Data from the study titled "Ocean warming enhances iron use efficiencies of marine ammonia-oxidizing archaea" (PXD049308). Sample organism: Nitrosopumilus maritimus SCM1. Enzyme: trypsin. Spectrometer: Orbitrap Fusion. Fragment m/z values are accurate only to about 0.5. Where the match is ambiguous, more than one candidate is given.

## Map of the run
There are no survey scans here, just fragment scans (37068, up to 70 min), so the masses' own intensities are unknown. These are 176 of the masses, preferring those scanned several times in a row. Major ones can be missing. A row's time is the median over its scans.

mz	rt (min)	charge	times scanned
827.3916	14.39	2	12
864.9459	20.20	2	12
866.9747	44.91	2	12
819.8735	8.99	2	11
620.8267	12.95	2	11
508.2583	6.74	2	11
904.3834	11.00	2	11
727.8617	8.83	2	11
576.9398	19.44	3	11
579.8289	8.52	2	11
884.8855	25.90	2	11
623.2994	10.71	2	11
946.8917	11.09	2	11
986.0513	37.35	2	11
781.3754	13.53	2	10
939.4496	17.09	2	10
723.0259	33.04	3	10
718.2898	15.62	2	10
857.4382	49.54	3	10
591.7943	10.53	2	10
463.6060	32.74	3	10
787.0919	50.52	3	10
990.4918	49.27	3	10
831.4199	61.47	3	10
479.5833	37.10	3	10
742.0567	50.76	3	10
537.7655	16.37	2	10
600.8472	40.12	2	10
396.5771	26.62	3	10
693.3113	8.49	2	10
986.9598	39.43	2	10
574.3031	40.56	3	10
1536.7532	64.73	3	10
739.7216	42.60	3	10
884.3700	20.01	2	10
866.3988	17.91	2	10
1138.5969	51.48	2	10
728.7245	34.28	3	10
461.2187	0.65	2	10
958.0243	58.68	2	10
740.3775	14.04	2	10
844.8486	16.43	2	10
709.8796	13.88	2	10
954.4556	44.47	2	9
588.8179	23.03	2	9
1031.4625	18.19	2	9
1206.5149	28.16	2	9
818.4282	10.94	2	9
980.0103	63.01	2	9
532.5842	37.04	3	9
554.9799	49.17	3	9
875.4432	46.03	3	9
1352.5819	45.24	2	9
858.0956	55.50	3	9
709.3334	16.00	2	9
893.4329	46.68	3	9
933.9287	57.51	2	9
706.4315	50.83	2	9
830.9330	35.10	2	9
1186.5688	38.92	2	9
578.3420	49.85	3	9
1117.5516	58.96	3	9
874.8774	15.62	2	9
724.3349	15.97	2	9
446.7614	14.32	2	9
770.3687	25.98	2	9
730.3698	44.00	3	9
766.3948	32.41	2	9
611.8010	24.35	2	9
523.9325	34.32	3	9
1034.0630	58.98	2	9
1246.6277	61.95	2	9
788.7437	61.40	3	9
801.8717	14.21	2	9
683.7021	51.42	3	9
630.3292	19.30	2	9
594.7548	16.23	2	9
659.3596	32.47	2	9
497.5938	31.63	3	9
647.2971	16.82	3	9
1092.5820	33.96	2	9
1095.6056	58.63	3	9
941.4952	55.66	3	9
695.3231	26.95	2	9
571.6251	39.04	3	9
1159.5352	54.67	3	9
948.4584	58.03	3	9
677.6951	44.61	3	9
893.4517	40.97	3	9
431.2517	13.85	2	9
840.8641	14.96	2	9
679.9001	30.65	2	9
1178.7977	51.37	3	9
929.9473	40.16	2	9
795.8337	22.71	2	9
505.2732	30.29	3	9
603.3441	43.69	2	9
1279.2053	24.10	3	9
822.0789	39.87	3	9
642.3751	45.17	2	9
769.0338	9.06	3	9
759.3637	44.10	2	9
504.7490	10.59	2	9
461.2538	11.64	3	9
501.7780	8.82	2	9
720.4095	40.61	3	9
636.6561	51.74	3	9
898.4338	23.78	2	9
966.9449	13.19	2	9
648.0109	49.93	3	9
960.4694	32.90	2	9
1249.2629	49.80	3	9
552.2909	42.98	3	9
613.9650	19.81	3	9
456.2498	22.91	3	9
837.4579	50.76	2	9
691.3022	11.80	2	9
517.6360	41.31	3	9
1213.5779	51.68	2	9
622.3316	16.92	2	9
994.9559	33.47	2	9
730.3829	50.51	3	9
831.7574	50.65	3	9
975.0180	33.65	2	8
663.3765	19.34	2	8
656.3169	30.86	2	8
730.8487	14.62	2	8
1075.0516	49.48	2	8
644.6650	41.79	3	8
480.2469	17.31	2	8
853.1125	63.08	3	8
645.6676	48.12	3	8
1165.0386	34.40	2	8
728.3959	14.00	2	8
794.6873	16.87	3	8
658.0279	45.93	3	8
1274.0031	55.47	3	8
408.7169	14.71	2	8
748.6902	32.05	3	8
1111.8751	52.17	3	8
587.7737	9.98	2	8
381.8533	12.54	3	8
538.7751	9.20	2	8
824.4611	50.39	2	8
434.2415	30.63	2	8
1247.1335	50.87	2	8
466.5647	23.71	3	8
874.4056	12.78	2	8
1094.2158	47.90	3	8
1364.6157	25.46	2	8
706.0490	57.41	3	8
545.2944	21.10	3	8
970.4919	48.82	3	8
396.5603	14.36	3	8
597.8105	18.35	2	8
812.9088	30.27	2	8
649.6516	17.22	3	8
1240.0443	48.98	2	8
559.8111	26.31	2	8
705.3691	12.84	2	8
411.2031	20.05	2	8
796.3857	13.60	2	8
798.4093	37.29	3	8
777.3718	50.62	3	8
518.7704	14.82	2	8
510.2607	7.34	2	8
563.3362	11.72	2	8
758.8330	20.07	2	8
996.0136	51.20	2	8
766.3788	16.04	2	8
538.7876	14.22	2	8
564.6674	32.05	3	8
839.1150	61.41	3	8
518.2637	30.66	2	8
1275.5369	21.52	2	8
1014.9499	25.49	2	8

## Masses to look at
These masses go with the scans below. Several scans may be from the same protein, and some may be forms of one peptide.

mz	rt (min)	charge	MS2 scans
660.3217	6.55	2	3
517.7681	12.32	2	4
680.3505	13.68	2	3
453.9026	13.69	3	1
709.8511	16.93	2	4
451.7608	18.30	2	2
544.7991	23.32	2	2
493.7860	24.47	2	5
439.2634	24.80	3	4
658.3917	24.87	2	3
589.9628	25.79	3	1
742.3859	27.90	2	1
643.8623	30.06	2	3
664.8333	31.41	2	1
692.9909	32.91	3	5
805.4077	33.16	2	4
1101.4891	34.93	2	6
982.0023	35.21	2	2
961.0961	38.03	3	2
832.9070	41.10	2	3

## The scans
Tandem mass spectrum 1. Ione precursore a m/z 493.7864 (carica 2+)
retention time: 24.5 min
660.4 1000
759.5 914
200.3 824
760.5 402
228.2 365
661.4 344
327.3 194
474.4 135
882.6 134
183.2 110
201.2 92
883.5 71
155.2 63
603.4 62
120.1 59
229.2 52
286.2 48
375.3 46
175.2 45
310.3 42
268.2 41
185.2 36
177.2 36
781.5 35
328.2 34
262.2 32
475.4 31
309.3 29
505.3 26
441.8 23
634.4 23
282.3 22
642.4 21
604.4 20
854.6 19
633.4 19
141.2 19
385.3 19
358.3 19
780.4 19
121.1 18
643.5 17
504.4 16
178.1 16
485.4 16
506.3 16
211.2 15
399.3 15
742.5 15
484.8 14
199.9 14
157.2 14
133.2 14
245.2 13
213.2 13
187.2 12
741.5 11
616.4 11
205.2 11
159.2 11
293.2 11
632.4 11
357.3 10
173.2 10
Explained peaks: 175.2 (y1); 200.3 (a2); 228.2 (b2); 262.2 (y2); 309.3 (b3-H2O); 310.3 (b3-NH3); 327.3 (b3); 375.3 (y3); 474.4 (y4); 475.4 (y4 iso1); 603.4 (y5); 604.4 (y5 iso1); 642.4 (y6-H2O); 660.4 (y6); 661.4 (y6 iso1); 759.5 (y7); 760.5 (y7 iso1)
Plausible peptides:
1) NLVGEVISR - firm

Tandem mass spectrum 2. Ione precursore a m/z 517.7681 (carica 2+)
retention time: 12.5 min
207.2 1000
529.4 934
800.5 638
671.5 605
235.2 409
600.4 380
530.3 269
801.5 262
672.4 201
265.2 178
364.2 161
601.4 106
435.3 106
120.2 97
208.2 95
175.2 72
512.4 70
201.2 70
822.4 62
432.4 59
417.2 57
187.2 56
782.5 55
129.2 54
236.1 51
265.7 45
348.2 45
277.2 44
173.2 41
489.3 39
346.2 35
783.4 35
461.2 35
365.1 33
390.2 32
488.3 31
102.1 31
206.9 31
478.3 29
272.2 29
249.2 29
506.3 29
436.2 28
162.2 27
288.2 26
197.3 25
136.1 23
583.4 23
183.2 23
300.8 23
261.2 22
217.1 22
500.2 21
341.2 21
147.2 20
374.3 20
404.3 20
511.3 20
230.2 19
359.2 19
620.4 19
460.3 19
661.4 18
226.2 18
Explained peaks: 120.2 (F immonium); 175.2 (y1); 207.2 (a2); 217.1 (b2-H2O); 235.2 (b2); 265.2 (y5++); 288.2 (y2); 300.8 (y6++); 346.2 (b3-H2O); 364.2 (b3); 365.1 (b3 iso1); 417.2 (b4-H2O); 432.4 (y4); 435.3 (b4); 436.2 (b4 iso1); 478.3 (a5); 488.3 (b5-H2O); 506.3 (b5); 511.3 (y5-H2O); 512.4 (y5-NH3); 529.4 (y5); 530.3 (y5 iso1); 583.4 (y6-NH3); 600.4 (y6); 601.4 (y6 iso1); 671.5 (y7); 672.4 (y7 iso1); 782.5 (y8-H2O); 800.5 (y8); 801.5 (y8 iso1)
Plausible peptides:
1) SFEAAPGSIR - firm

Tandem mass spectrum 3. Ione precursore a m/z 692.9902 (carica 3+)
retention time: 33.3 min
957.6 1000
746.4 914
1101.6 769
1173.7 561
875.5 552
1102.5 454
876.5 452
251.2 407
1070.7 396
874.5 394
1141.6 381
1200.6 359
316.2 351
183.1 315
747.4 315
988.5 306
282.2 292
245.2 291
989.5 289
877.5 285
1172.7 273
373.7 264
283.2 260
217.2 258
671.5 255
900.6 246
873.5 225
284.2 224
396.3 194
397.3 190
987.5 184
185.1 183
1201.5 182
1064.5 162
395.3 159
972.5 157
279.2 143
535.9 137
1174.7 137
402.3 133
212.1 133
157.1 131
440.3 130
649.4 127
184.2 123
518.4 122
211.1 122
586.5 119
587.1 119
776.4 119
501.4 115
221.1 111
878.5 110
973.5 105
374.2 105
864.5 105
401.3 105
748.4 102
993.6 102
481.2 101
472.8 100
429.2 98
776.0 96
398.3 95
Explained peaks: 251.2 (a2); 279.2 (b2); 440.3 (y4); 649.4 (y16+++); 776.0 (y13++); 864.5 (y7); 993.6 (y8); 1064.5 (y9)
Plausible peptides:
1) MFTFTQEQAENFYGVHK - good
2) ALEAHMDGFEVMPMAQATK - speculative

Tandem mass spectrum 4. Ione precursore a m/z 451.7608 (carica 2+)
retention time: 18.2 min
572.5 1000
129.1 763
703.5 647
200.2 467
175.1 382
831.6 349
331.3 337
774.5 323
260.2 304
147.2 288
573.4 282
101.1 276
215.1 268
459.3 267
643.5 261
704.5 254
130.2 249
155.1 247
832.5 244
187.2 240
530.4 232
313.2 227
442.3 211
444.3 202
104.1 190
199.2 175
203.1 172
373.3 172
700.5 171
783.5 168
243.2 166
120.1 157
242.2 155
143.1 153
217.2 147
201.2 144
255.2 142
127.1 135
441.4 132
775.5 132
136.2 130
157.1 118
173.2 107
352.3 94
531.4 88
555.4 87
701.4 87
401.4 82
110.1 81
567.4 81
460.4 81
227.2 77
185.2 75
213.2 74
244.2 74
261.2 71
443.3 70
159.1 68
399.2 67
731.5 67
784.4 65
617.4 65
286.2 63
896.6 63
Explained peaks: 101.1 (a2); 104.1 (M immonium); 129.1 (b2); 147.2 (y1); 200.2 (b3); 242.2 (y2-H2O); 260.2 (y2); 313.2 (b4-H2O or y3-H2O); 331.3 (y3); 352.3 (y6++); 442.3 (y4-NH3); 443.3 (y4-NH3 iso1); 444.3 (b5); 459.3 (y4); 460.4 (y4 iso1); 555.4 (b6-NH3); 572.5 (y5); 573.4 (y5 iso1); 643.5 (b7); 703.5 (y6); 704.5 (y6 iso1); 774.5 (y7); 775.5 (y7 iso1); 831.6 (y8)
Plausible peptides:
1) AGAMLQALK - firm

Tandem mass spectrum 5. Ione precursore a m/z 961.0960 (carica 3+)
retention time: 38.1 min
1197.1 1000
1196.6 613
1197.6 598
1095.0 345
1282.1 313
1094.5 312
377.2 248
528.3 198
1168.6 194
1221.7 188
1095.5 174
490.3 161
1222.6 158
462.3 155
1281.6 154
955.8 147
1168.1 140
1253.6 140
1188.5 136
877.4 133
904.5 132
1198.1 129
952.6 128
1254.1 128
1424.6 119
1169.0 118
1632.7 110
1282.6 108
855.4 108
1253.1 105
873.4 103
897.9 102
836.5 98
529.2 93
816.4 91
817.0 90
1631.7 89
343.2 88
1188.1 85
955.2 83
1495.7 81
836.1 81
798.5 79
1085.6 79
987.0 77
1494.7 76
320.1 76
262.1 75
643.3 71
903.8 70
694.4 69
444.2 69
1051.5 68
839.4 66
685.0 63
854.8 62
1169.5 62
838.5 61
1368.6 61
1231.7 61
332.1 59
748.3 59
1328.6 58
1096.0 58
Explained peaks: 262.1 (y2); 320.1 (b3); 377.2 (b4); 462.3 (a5); 490.3 (b5); 528.3 (y4); 529.2 (y4 iso1); 643.3 (y5); 816.4 (y14++); 836.1 (y22+++); 854.8 (y23+++); 877.4 (y7); 955.2 (p-H2O+++); 1085.6 (y19-H2O++); 1094.5 (y19++); 1168.1 (y20++); 1196.6 (y21++); 1221.7 (y10); 1222.6 (y10 iso1); 1253.1 (y22++); 1282.1 (y23++); 1494.7 (y13); 1495.7 (y13 iso1); 1631.7 (y14)
Plausible peptides:
1) GDFGLGFSENIIHASDSQESFDHESR - good

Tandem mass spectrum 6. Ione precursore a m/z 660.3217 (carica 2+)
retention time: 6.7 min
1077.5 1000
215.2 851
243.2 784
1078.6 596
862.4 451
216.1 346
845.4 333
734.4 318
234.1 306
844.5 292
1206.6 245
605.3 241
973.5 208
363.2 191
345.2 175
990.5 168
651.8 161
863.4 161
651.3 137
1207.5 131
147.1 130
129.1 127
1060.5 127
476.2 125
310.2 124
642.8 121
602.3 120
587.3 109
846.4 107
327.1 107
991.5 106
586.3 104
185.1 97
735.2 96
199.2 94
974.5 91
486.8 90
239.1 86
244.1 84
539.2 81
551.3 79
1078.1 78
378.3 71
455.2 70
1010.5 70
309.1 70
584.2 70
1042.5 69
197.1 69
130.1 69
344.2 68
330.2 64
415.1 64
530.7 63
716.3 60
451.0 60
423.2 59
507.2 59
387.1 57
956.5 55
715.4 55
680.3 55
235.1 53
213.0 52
Explained peaks: 129.1 (y1-H2O); 147.1 (y1); 215.2 (a2); 234.1 (y2); 243.2 (b2); 330.2 (b3); 345.2 (y3-H2O); 363.2 (y3); 476.2 (y4); 486.8 (y8-H2O++); 586.3 (b5); 587.3 (y5-H2O); 605.3 (y5); 651.3 (p-H2O++); 715.4 (b6); 734.4 (y6); 735.2 (y6 iso1); 844.5 (b7 or y7-H2O); 845.4 (y7-NH3); 846.4 (y7-NH3 iso1); 862.4 (y7); 863.4 (y7 iso1); 973.5 (y8-NH3); 974.5 (y8-NH3 iso1); 990.5 (y8); 991.5 (y8 iso1); 1060.5 (y9-NH3); 1077.5 (y9); 1206.6 (y10); 1207.5 (y10 iso1)
Plausible peptides:
1) LESQQEEIESK - firm

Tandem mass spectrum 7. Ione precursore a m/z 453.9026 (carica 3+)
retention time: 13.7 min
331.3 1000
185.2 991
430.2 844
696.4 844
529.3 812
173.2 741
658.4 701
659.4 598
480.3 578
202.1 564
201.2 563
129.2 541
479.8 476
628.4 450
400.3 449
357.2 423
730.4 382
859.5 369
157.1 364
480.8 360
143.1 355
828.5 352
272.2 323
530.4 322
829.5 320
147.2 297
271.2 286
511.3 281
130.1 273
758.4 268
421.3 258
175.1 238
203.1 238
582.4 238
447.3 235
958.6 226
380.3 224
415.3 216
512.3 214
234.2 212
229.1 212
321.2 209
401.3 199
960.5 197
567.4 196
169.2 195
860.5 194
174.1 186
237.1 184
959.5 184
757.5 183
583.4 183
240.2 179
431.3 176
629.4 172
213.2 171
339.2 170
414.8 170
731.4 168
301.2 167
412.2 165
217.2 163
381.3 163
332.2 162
Explained peaks: 129.2 (y1-H2O); 147.2 (y1); 202.1 (b2); 234.2 (y2); 271.2 (b3-H2O); 331.3 (y3); 421.3 (y7-H2O++); 430.2 (y4 or y7++); 479.8 (y8++); 567.4 (y5); 730.4 (y6); 731.4 (y6 iso1); 859.5 (y7); 860.5 (y7 iso1); 958.6 (y8)
Plausible peptides:
1) SNSLVEYHVPSK - firm

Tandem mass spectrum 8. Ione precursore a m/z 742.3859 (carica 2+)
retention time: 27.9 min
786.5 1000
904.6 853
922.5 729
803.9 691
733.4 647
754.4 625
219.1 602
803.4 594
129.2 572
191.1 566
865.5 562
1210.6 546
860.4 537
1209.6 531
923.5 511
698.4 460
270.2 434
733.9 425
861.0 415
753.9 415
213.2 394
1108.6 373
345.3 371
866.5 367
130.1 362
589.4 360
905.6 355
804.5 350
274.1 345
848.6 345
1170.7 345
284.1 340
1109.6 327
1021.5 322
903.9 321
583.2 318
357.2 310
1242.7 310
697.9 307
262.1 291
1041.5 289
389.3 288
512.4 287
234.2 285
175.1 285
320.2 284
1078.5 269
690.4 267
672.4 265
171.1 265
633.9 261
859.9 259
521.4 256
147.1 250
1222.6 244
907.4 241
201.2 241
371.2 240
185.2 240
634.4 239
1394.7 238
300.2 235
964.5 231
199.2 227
Explained peaks: 175.1 (y1); 345.3 (y3); 512.4 (y9-H2O++); 521.4 (y9++); 672.4 (y6); 733.4 (p-H2O++); 803.4 (y7); 904.6 (y8); 905.6 (y8 iso1); 907.4 (b8-H2O); 1041.5 (y9); 1170.7 (y10)
Plausible peptides:
1) ELAEHTMLVDLGR - firm

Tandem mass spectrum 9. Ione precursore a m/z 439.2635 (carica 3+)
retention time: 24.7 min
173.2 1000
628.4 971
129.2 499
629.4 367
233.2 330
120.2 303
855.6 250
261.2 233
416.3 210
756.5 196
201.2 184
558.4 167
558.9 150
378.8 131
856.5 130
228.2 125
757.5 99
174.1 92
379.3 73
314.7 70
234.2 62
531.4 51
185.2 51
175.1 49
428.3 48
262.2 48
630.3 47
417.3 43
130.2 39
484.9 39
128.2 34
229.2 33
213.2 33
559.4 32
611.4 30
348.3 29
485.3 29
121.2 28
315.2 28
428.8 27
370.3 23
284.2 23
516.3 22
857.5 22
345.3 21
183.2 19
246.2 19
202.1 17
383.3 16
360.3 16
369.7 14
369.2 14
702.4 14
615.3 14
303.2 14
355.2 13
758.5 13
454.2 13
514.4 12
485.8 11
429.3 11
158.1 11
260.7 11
Explained peaks: 120.2 (F immonium); 173.2 (a2); 201.2 (b2); 228.2 (y2-H2O); 314.7 (y6++); 345.3 (y3); 348.3 (b3); 378.8 (y7++); 416.3 (y4); 417.3 (y4 iso1); 428.3 (y8++); 484.9 (y9++); 531.4 (y5); 558.4 (y10++); 611.4 (y6-NH3); 628.4 (y6); 629.4 (y6 iso1); 756.5 (y7); 757.5 (y7 iso1); 855.6 (y8); 856.5 (y8 iso1)
Plausible peptides:
1) SLFIVKPDAVAR - firm

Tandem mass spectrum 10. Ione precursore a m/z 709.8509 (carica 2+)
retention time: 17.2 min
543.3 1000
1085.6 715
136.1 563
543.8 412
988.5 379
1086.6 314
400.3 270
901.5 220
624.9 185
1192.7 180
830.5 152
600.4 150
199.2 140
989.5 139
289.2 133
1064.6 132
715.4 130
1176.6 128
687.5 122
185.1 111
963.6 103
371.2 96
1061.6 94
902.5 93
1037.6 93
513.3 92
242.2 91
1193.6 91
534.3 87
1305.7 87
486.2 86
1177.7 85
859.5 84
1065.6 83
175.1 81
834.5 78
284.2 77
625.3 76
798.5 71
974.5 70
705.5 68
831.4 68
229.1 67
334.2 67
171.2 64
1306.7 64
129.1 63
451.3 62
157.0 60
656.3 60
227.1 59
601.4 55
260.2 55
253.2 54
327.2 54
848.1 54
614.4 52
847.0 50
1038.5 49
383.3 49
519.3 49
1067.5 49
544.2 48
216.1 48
Explained peaks: 136.1 (Y immonium); 171.2 (b2); 175.1 (y1); 334.2 (b3); 383.3 (y3-NH3); 400.3 (y3); 451.3 (y8++); 513.3 (y4); 534.3 (y10-H2O++); 543.3 (y10++); 600.4 (y5); 601.4 (y5 iso1); 624.9 (y11++); 715.4 (y6); 830.5 (y7); 831.4 (y7 iso1); 901.5 (y8); 902.5 (y8 iso1); 988.5 (y9); 989.5 (y9 iso1); 1067.5 (y10-H2O); 1085.6 (y10); 1086.6 (y10 iso1); 1305.7 (y12); 1306.7 (y12 iso1)
Plausible peptides:
1) IGYPSADDSLPQR - firm

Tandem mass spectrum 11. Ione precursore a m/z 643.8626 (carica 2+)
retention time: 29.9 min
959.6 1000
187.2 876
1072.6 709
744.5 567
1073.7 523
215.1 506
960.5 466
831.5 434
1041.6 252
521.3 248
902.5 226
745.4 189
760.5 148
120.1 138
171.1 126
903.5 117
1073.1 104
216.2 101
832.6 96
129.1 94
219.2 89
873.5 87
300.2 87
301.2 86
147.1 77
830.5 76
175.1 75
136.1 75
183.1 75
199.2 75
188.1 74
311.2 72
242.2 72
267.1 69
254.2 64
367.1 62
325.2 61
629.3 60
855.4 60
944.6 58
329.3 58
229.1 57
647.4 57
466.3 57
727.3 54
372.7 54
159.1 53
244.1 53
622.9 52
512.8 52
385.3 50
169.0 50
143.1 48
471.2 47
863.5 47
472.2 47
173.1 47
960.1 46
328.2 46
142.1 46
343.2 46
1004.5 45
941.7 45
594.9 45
Explained peaks: 175.1 (y1); 187.2 (a2); 215.1 (b2); 300.2 (a3); 328.2 (b3); 372.7 (y6++); 385.3 (b4); 629.3 (y5-H2O); 647.4 (y5); 744.5 (y6); 745.4 (y6 iso1); 831.5 (y7); 832.6 (y7 iso1); 902.5 (y8); 903.5 (y8 iso1); 959.6 (y9); 1072.6 (y10)
Plausible peptides:
1) TIIGASPEMLVR - firm

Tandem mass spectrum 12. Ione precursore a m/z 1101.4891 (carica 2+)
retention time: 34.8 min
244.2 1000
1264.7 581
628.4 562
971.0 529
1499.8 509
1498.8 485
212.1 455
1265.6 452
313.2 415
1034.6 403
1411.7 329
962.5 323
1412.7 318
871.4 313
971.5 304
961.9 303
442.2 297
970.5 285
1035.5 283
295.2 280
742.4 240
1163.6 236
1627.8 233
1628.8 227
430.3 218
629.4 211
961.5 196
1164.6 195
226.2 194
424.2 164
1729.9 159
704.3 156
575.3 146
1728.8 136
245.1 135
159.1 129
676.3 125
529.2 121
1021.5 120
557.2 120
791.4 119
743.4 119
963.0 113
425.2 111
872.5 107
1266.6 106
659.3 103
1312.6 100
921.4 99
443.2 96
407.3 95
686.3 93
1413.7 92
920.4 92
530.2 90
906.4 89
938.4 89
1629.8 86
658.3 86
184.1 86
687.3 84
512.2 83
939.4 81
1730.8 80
Explained peaks: 159.1 (W immonium); 226.2 (y2-H2O); 244.2 (y2); 430.3 (y3); 557.2 (b5-H2O); 575.3 (b5); 628.4 (y5); 629.4 (y5 iso1); 676.3 (a6); 686.3 (b6-H2O); 704.3 (b6); 742.4 (y6); 743.4 (y6 iso1); 791.4 (b7); 871.4 (y7); 872.5 (y7 iso1); 920.4 (b8-H2O); 921.4 (b8-NH3); 938.4 (b8); 961.5 (y16-H2O++); 970.5 (y16++); 1021.5 (b9-H2O); 1034.6 (y8); 1035.5 (y8 iso1); 1163.6 (y9); 1164.6 (y9 iso1); 1264.7 (y10); 1265.6 (y10 iso1); 1411.7 (y11); 1412.7 (y11 iso1); 1498.8 (y12); 1499.8 (y12 iso1); 1627.8 (y13); 1628.8 (y13 iso1); 1728.8 (y14); 1729.9 (y14 iso1)
Plausible peptides:
1) FDPNTESFTEYENPTWPK - firm

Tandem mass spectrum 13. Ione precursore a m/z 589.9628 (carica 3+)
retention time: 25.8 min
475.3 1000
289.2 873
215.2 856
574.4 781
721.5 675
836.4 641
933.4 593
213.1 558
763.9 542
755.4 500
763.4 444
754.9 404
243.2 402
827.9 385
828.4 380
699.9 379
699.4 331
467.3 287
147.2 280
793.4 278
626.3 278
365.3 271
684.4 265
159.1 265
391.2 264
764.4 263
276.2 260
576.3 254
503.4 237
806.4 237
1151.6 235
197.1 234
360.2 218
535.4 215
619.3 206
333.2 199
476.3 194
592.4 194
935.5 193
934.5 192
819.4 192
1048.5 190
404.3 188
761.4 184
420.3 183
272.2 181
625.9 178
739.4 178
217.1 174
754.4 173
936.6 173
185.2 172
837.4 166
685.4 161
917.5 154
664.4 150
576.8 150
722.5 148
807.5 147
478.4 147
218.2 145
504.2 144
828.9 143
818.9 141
Explained peaks: 147.2 (y1); 159.1 (W immonium); 215.2 (a2); 243.2 (b2); 333.2 (y2); 420.3 (y3); 535.4 (y4); 576.3 (y9++); 625.9 (y10++); 664.4 (y5); 699.4 (y11++); 761.4 (y6); 763.4 (y12++); 827.9 (y13++); 917.5 (y7); 1151.6 (y9)
Plausible peptides:
1) IEQFVYARPEDSWK - firm

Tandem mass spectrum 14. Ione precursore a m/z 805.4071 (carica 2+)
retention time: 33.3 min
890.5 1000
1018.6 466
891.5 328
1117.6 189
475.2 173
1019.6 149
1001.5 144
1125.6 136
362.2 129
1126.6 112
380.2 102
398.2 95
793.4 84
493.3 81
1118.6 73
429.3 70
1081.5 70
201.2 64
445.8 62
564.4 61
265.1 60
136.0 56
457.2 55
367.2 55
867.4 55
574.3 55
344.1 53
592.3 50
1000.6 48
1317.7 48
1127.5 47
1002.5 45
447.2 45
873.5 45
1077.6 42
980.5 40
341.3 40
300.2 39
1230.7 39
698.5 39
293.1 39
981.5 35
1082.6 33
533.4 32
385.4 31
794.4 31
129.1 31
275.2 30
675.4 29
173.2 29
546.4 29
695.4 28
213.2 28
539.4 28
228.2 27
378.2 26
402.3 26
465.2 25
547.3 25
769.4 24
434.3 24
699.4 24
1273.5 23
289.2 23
Explained peaks: 136.0 (Y immonium); 265.1 (a2); 275.2 (b2-H2O); 289.2 (y2); 293.1 (b2); 362.2 (b3-H2O); 380.2 (b3); 402.3 (y3); 445.8 (y7++); 465.2 (a4); 475.2 (b4-H2O); 493.3 (b4); 533.4 (y4); 564.4 (a5); 574.3 (b5-H2O); 592.3 (b5); 793.4 (y6); 794.4 (y6 iso1); 873.5 (y7-NH3); 890.5 (y7); 891.5 (y7 iso1); 1001.5 (y8-NH3); 1002.5 (y8-NH3 iso1); 1018.6 (y8); 1019.6 (y8 iso1); 1077.6 (b9); 1117.6 (y9); 1118.6 (y9 iso1); 1230.7 (y10); 1317.7 (y11)
Plausible peptides:
1) EYSLVQPPYMINR - firm

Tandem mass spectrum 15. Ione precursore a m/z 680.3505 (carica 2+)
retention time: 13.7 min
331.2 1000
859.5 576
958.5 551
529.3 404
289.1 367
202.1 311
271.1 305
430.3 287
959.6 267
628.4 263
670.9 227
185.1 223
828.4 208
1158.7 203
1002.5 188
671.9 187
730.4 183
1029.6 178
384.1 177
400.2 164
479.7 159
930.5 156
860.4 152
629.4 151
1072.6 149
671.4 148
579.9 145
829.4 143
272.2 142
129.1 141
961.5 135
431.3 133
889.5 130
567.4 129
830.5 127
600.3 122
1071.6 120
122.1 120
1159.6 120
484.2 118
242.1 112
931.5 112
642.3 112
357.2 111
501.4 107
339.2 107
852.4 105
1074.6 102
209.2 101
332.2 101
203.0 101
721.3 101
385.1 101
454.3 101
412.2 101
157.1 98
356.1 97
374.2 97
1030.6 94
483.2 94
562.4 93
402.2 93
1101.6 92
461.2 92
Same neutral mass as scan 7, in a different charge state and at about the same time. The peaks in common include scan 7's b2, y3, y5, y6, y7 and y8.
Explained peaks: 129.1 (y1-H2O); 185.1 (b2-NH3); 202.1 (b2); 271.1 (b3-H2O); 289.1 (b3); 331.2 (y3); 374.2 (a4); 384.1 (b4-H2O); 402.2 (b4); 430.3 (y4); 483.2 (b5-H2O); 484.2 (b5-NH3); 501.4 (b5); 567.4 (y5); 579.9 (y10++); 671.4 (p-H2O++); 730.4 (y6); 859.5 (y7); 860.4 (y7 iso1); 930.5 (b8); 931.5 (b8 iso1); 958.5 (y8); 959.6 (y8 iso1); 1029.6 (b9); 1030.6 (b9 iso1); 1071.6 (y9); 1158.7 (y10); 1159.6 (y10 iso1)
Plausible peptides:
1) SNSLVEYHVPSK - firm

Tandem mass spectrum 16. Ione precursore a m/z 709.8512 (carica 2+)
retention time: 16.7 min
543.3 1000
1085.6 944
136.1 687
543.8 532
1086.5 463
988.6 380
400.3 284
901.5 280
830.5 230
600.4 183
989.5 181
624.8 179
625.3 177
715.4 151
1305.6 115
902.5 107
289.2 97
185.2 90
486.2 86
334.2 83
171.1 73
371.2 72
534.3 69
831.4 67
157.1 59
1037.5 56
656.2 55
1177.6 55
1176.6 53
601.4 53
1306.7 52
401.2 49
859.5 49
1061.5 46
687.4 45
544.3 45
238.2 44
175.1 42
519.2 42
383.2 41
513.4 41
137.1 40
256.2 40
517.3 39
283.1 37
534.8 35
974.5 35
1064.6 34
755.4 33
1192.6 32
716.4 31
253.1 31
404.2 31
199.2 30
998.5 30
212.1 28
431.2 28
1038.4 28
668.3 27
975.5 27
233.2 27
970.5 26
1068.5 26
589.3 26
Same precursor as scan 10 and at about the same time. The peaks in common include that scan's y6, y7, y8, y9, y10, y10++, y11++ and y12.
Explained peaks: 136.1 (Y immonium); 157.1 (y1-H2O); 171.1 (b2); 175.1 (y1); 334.2 (b3); 383.2 (y3-NH3); 400.3 (y3); 401.2 (y3 iso1); 431.2 (b4); 513.4 (y4); 543.3 (y10++); 589.3 (b6); 600.4 (y5); 601.4 (y5 iso1); 624.8 (y11++); 715.4 (y6); 716.4 (y6 iso1); 830.5 (y7); 831.4 (y7 iso1); 901.5 (y8); 902.5 (y8 iso1); 970.5 (y9-H2O); 988.6 (y9); 989.5 (y9 iso1); 1068.5 (y10-NH3); 1085.6 (y10); 1086.5 (y10 iso1); 1305.6 (y12); 1306.7 (y12 iso1)
Plausible peptides:
1) IGYPSADDSLPQR - firm

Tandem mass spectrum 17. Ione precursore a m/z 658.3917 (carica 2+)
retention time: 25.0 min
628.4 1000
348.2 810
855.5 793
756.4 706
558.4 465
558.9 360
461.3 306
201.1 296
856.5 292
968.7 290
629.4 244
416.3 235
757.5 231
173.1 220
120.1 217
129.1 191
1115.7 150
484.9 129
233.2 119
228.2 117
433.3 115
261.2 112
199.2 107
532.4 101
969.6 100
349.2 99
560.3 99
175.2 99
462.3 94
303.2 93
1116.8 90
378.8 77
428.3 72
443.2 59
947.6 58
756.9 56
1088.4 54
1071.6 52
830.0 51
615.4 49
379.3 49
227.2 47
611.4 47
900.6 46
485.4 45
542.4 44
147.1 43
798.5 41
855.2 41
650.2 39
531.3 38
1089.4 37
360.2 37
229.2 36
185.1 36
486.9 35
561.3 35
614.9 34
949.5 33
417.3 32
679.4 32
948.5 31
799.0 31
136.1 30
The same neutral mass as scan 9, in a different charge state and at about the same time. Shared peaks include that scan's y5, y6, y7, y7++, y8, y8++, y9++ and y10++.
Explained peaks: 120.1 (F immonium); 173.1 (a2); 175.2 (y1); 201.1 (b2); 228.2 (y2-H2O); 348.2 (b3); 378.8 (y7++); 416.3 (y4); 417.3 (y4 iso1); 428.3 (y8++); 433.3 (a4); 443.2 (b4-H2O); 461.3 (b4); 462.3 (b4 iso1); 484.9 (y9++); 531.3 (y5); 532.4 (a5); 542.4 (b5-H2O); 558.4 (y10++); 560.3 (b5); 561.3 (b5 iso1); 611.4 (y6-NH3); 614.9 (y11++); 628.4 (y6); 629.4 (y6 iso1); 756.4 (y7); 855.5 (y8); 856.5 (y8 iso1); 900.6 (b8); 968.7 (y9); 969.6 (y9 iso1); 1115.7 (y10); 1116.8 (y10 iso1)
Plausible peptides:
1) SLFIVKPDAVAR - firm

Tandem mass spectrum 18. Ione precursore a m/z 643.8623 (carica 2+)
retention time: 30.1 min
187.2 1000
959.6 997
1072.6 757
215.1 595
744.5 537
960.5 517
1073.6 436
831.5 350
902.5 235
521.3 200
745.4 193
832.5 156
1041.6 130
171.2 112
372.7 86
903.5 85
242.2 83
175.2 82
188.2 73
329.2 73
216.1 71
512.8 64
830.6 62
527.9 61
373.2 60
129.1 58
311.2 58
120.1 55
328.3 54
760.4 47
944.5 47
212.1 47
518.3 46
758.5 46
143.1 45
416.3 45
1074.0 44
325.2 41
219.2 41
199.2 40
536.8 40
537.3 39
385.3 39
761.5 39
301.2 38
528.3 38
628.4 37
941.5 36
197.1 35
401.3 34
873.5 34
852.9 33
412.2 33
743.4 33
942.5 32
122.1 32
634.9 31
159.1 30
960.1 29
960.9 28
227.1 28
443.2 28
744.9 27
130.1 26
Same precursor as scan 11 and at about the same time. Shared peaks include that scan's b4, y1, y6, y6++, y7, y8, y9 and y10.
Explained peaks: 175.2 (y1); 187.2 (a2); 197.1 (b2-H2O); 215.1 (b2); 328.3 (b3); 372.7 (y6++); 385.3 (b4); 416.3 (y7++); 518.3 (y4); 536.8 (y10++); 634.9 (p-H2O++); 744.5 (y6); 831.5 (y7); 832.5 (y7 iso1); 902.5 (y8); 903.5 (y8 iso1); 941.5 (y9-H2O); 959.6 (y9); 1072.6 (y10); 1073.6 (y10 iso1)
Plausible peptides:
1) TIIGASPEMLVR - firm

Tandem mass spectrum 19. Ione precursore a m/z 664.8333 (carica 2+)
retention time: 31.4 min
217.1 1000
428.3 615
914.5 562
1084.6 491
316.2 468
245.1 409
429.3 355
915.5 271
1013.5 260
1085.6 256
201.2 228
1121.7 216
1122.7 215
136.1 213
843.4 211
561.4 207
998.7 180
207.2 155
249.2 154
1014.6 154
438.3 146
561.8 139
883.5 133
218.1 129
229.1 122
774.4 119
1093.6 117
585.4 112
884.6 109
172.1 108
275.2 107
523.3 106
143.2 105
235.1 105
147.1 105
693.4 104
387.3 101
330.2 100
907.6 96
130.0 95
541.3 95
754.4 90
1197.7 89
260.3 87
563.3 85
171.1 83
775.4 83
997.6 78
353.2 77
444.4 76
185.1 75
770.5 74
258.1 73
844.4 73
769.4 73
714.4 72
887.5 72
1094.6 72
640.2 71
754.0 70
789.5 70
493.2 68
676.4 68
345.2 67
Explained peaks: 130.0 (y1-NH3); 136.1 (Y immonium); 147.1 (y1); 217.1 (a2); 245.1 (b2); 258.1 (y2-NH3); 275.2 (y2); 316.2 (b3); 387.3 (a4); 438.3 (y3); 585.4 (y4); 714.4 (y5); 843.4 (y6); 844.4 (y6 iso1); 914.5 (y7); 915.5 (y7 iso1); 1013.5 (y8); 1014.6 (y8 iso1); 1084.6 (y9); 1085.6 (y9 iso1); 1197.7 (y10)
Plausible peptides:
1) MLAVAEEFYQK - firm

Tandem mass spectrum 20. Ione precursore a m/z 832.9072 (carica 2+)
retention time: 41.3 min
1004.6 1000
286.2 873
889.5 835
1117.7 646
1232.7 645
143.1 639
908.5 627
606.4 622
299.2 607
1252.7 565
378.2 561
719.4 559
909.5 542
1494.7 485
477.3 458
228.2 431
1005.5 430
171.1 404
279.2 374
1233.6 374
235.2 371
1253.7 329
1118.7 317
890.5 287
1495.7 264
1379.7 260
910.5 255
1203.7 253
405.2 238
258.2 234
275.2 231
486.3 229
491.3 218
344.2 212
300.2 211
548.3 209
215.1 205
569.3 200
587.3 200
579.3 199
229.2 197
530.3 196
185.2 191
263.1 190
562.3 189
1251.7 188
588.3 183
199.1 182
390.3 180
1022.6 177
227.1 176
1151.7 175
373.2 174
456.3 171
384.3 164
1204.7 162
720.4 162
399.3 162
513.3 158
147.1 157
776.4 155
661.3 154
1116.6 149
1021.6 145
Explained peaks: 143.1 (a2); 147.1 (y1); 171.1 (b2); 258.2 (a3 or y2-NH3); 275.2 (y2); 286.2 (b3); 373.2 (y3-NH3); 390.3 (y3); 405.2 (a4); 477.3 (y4); 530.3 (b5-H2O); 548.3 (b5); 606.4 (y5); 661.3 (b6); 719.4 (y6); 720.4 (y6 iso1); 776.4 (b7); 889.5 (y8); 890.5 (y8 iso1); 1004.6 (y9); 1005.5 (y9 iso1); 1117.7 (y10); 1118.7 (y10 iso1); 1232.7 (y11); 1233.6 (y11 iso1); 1379.7 (y12); 1494.7 (y13); 1495.7 (y13 iso1)
Plausible peptides:
1) AVDFDLDGLIESDQK - firm

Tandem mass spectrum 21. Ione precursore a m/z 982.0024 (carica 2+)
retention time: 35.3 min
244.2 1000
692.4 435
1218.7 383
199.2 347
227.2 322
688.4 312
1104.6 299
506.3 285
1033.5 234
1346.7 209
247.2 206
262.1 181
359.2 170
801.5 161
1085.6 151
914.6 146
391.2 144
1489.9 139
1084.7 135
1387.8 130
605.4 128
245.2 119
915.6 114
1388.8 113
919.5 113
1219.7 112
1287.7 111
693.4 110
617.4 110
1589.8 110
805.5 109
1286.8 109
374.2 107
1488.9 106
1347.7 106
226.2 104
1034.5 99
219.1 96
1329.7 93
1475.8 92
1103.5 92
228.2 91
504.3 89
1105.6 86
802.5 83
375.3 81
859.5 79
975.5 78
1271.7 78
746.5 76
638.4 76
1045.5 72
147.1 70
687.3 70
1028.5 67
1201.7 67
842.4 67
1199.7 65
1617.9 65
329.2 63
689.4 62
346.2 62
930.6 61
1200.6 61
Explained peaks: 147.1 (y1); 199.2 (a2); 226.2 (y2-H2O); 227.2 (b2); 244.2 (y2); 346.2 (a3); 359.2 (y3); 374.2 (b3); 506.3 (y4); 605.4 (y5); 617.4 (b5); 692.4 (y6); 693.4 (y6 iso1); 805.5 (y7); 842.4 (b7-NH3); 859.5 (b7); 919.5 (y8); 930.6 (b8); 1033.5 (y9); 1034.5 (y9 iso1); 1104.6 (y10); 1105.6 (y10 iso1); 1201.7 (y11-NH3); 1218.7 (y11); 1219.7 (y11 iso1); 1271.7 (b11); 1329.7 (y12-NH3); 1346.7 (y12); 1347.7 (y12 iso1); 1475.8 (y13); 1589.8 (y14)
Plausible peptides:
1) IIFNEQNANNISVFDPK - firm

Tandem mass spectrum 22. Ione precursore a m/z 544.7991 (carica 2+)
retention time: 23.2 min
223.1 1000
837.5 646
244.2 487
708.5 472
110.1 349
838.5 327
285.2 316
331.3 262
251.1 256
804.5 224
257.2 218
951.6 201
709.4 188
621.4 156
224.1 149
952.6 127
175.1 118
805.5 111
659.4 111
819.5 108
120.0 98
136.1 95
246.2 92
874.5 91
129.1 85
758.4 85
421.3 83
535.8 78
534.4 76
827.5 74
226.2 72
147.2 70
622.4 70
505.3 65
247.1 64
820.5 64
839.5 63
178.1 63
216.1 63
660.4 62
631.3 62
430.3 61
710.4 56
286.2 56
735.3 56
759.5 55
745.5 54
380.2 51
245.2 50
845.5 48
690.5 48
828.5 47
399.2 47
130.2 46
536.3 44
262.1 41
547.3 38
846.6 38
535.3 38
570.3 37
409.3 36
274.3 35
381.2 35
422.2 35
Explained peaks: 120.0 (F immonium); 129.1 (y1-H2O); 147.2 (y1); 226.2 (y2-H2O); 244.2 (y2); 257.2 (a2); 285.2 (b2); 331.3 (y3); 399.2 (b3); 430.3 (y4); 659.4 (b5); 660.4 (b5 iso1); 690.5 (y6); 758.4 (b6); 804.5 (y7); 805.5 (y7 iso1); 827.5 (b7-H2O); 845.5 (b7); 951.6 (y8); 952.6 (y8 iso1)
Plausible peptides:
1) HFNFIVSPK - firm

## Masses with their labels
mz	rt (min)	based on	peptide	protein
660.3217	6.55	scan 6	LESQQEEIESK	serS
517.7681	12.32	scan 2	SFEAAPGSIR	ndk
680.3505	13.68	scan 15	SNSLVEYHVPSK	Lyase (A9A5U0)
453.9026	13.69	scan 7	SNSLVEYHVPSK	Lyase (A9A5U0)
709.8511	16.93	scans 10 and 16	IGYPSADDSLPQR	Lyase (A9A5U0)
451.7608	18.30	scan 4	AGAMLQALK	anthranilate synthase (A9A296)
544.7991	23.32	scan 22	HFNFIVSPK	Lyase (A9A5U0)
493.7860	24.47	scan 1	NLVGEVISR	ndk
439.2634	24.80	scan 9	SLFIVKPDAVAR	ndk
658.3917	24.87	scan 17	SLFIVKPDAVAR	ndk
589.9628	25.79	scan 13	IEQFVYARPEDSWK	serS
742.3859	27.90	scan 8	ELAEHTMLVDLGR	anthranilate synthase (A9A296)
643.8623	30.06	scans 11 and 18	TIIGASPEMLVR	anthranilate synthase (A9A296)
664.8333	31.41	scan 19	MLAVAEEFYQK	serS
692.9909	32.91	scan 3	MFTFTQEQAENFYGVHK	ndk
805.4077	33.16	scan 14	EYSLVQPPYMINR	serS
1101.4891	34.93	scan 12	FDPNTESFTEYENPTWPK	Lyase (A9A5U0)
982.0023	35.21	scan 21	IIFNEQNANNISVFDPK	Lyase (A9A5U0)
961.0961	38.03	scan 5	GDFGLGFSENIIHASDSQESFDHESR	ndk
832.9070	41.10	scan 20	AVDFDLDGLIESDQK	serS

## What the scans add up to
- Scans 1, 2, 3, 5, 9 and 17: 5 peptides of Nucleoside diphosphate kinase (ndk, A9A2Z6). These scans cover residues 5-25, 38-54 and 94-129 of its 133 residues.
- Scans 4, 8, 11 and 18: 3 peptides of anthranilate synthase (Nmar_0911, A9A296). These scans cover residues 244-255, 292-304 and 437-445 of its 449 residues.
- Scans 6, 13, 14, 19 and 20: 5 peptides of Serine--tRNA ligase (serS, A9A4V3). These scans cover residues 22-36, 85-95, 188-200, 282-295 and 300-310 of its 421 residues.
- Scans 7, 10, 12, 15, 16, 21 and 22: 5 peptides of Lyase (Nmar_1199, A9A5U0). These scans cover residues 105-122, 162-174, 348-376 and 448-456 of its 533 residues.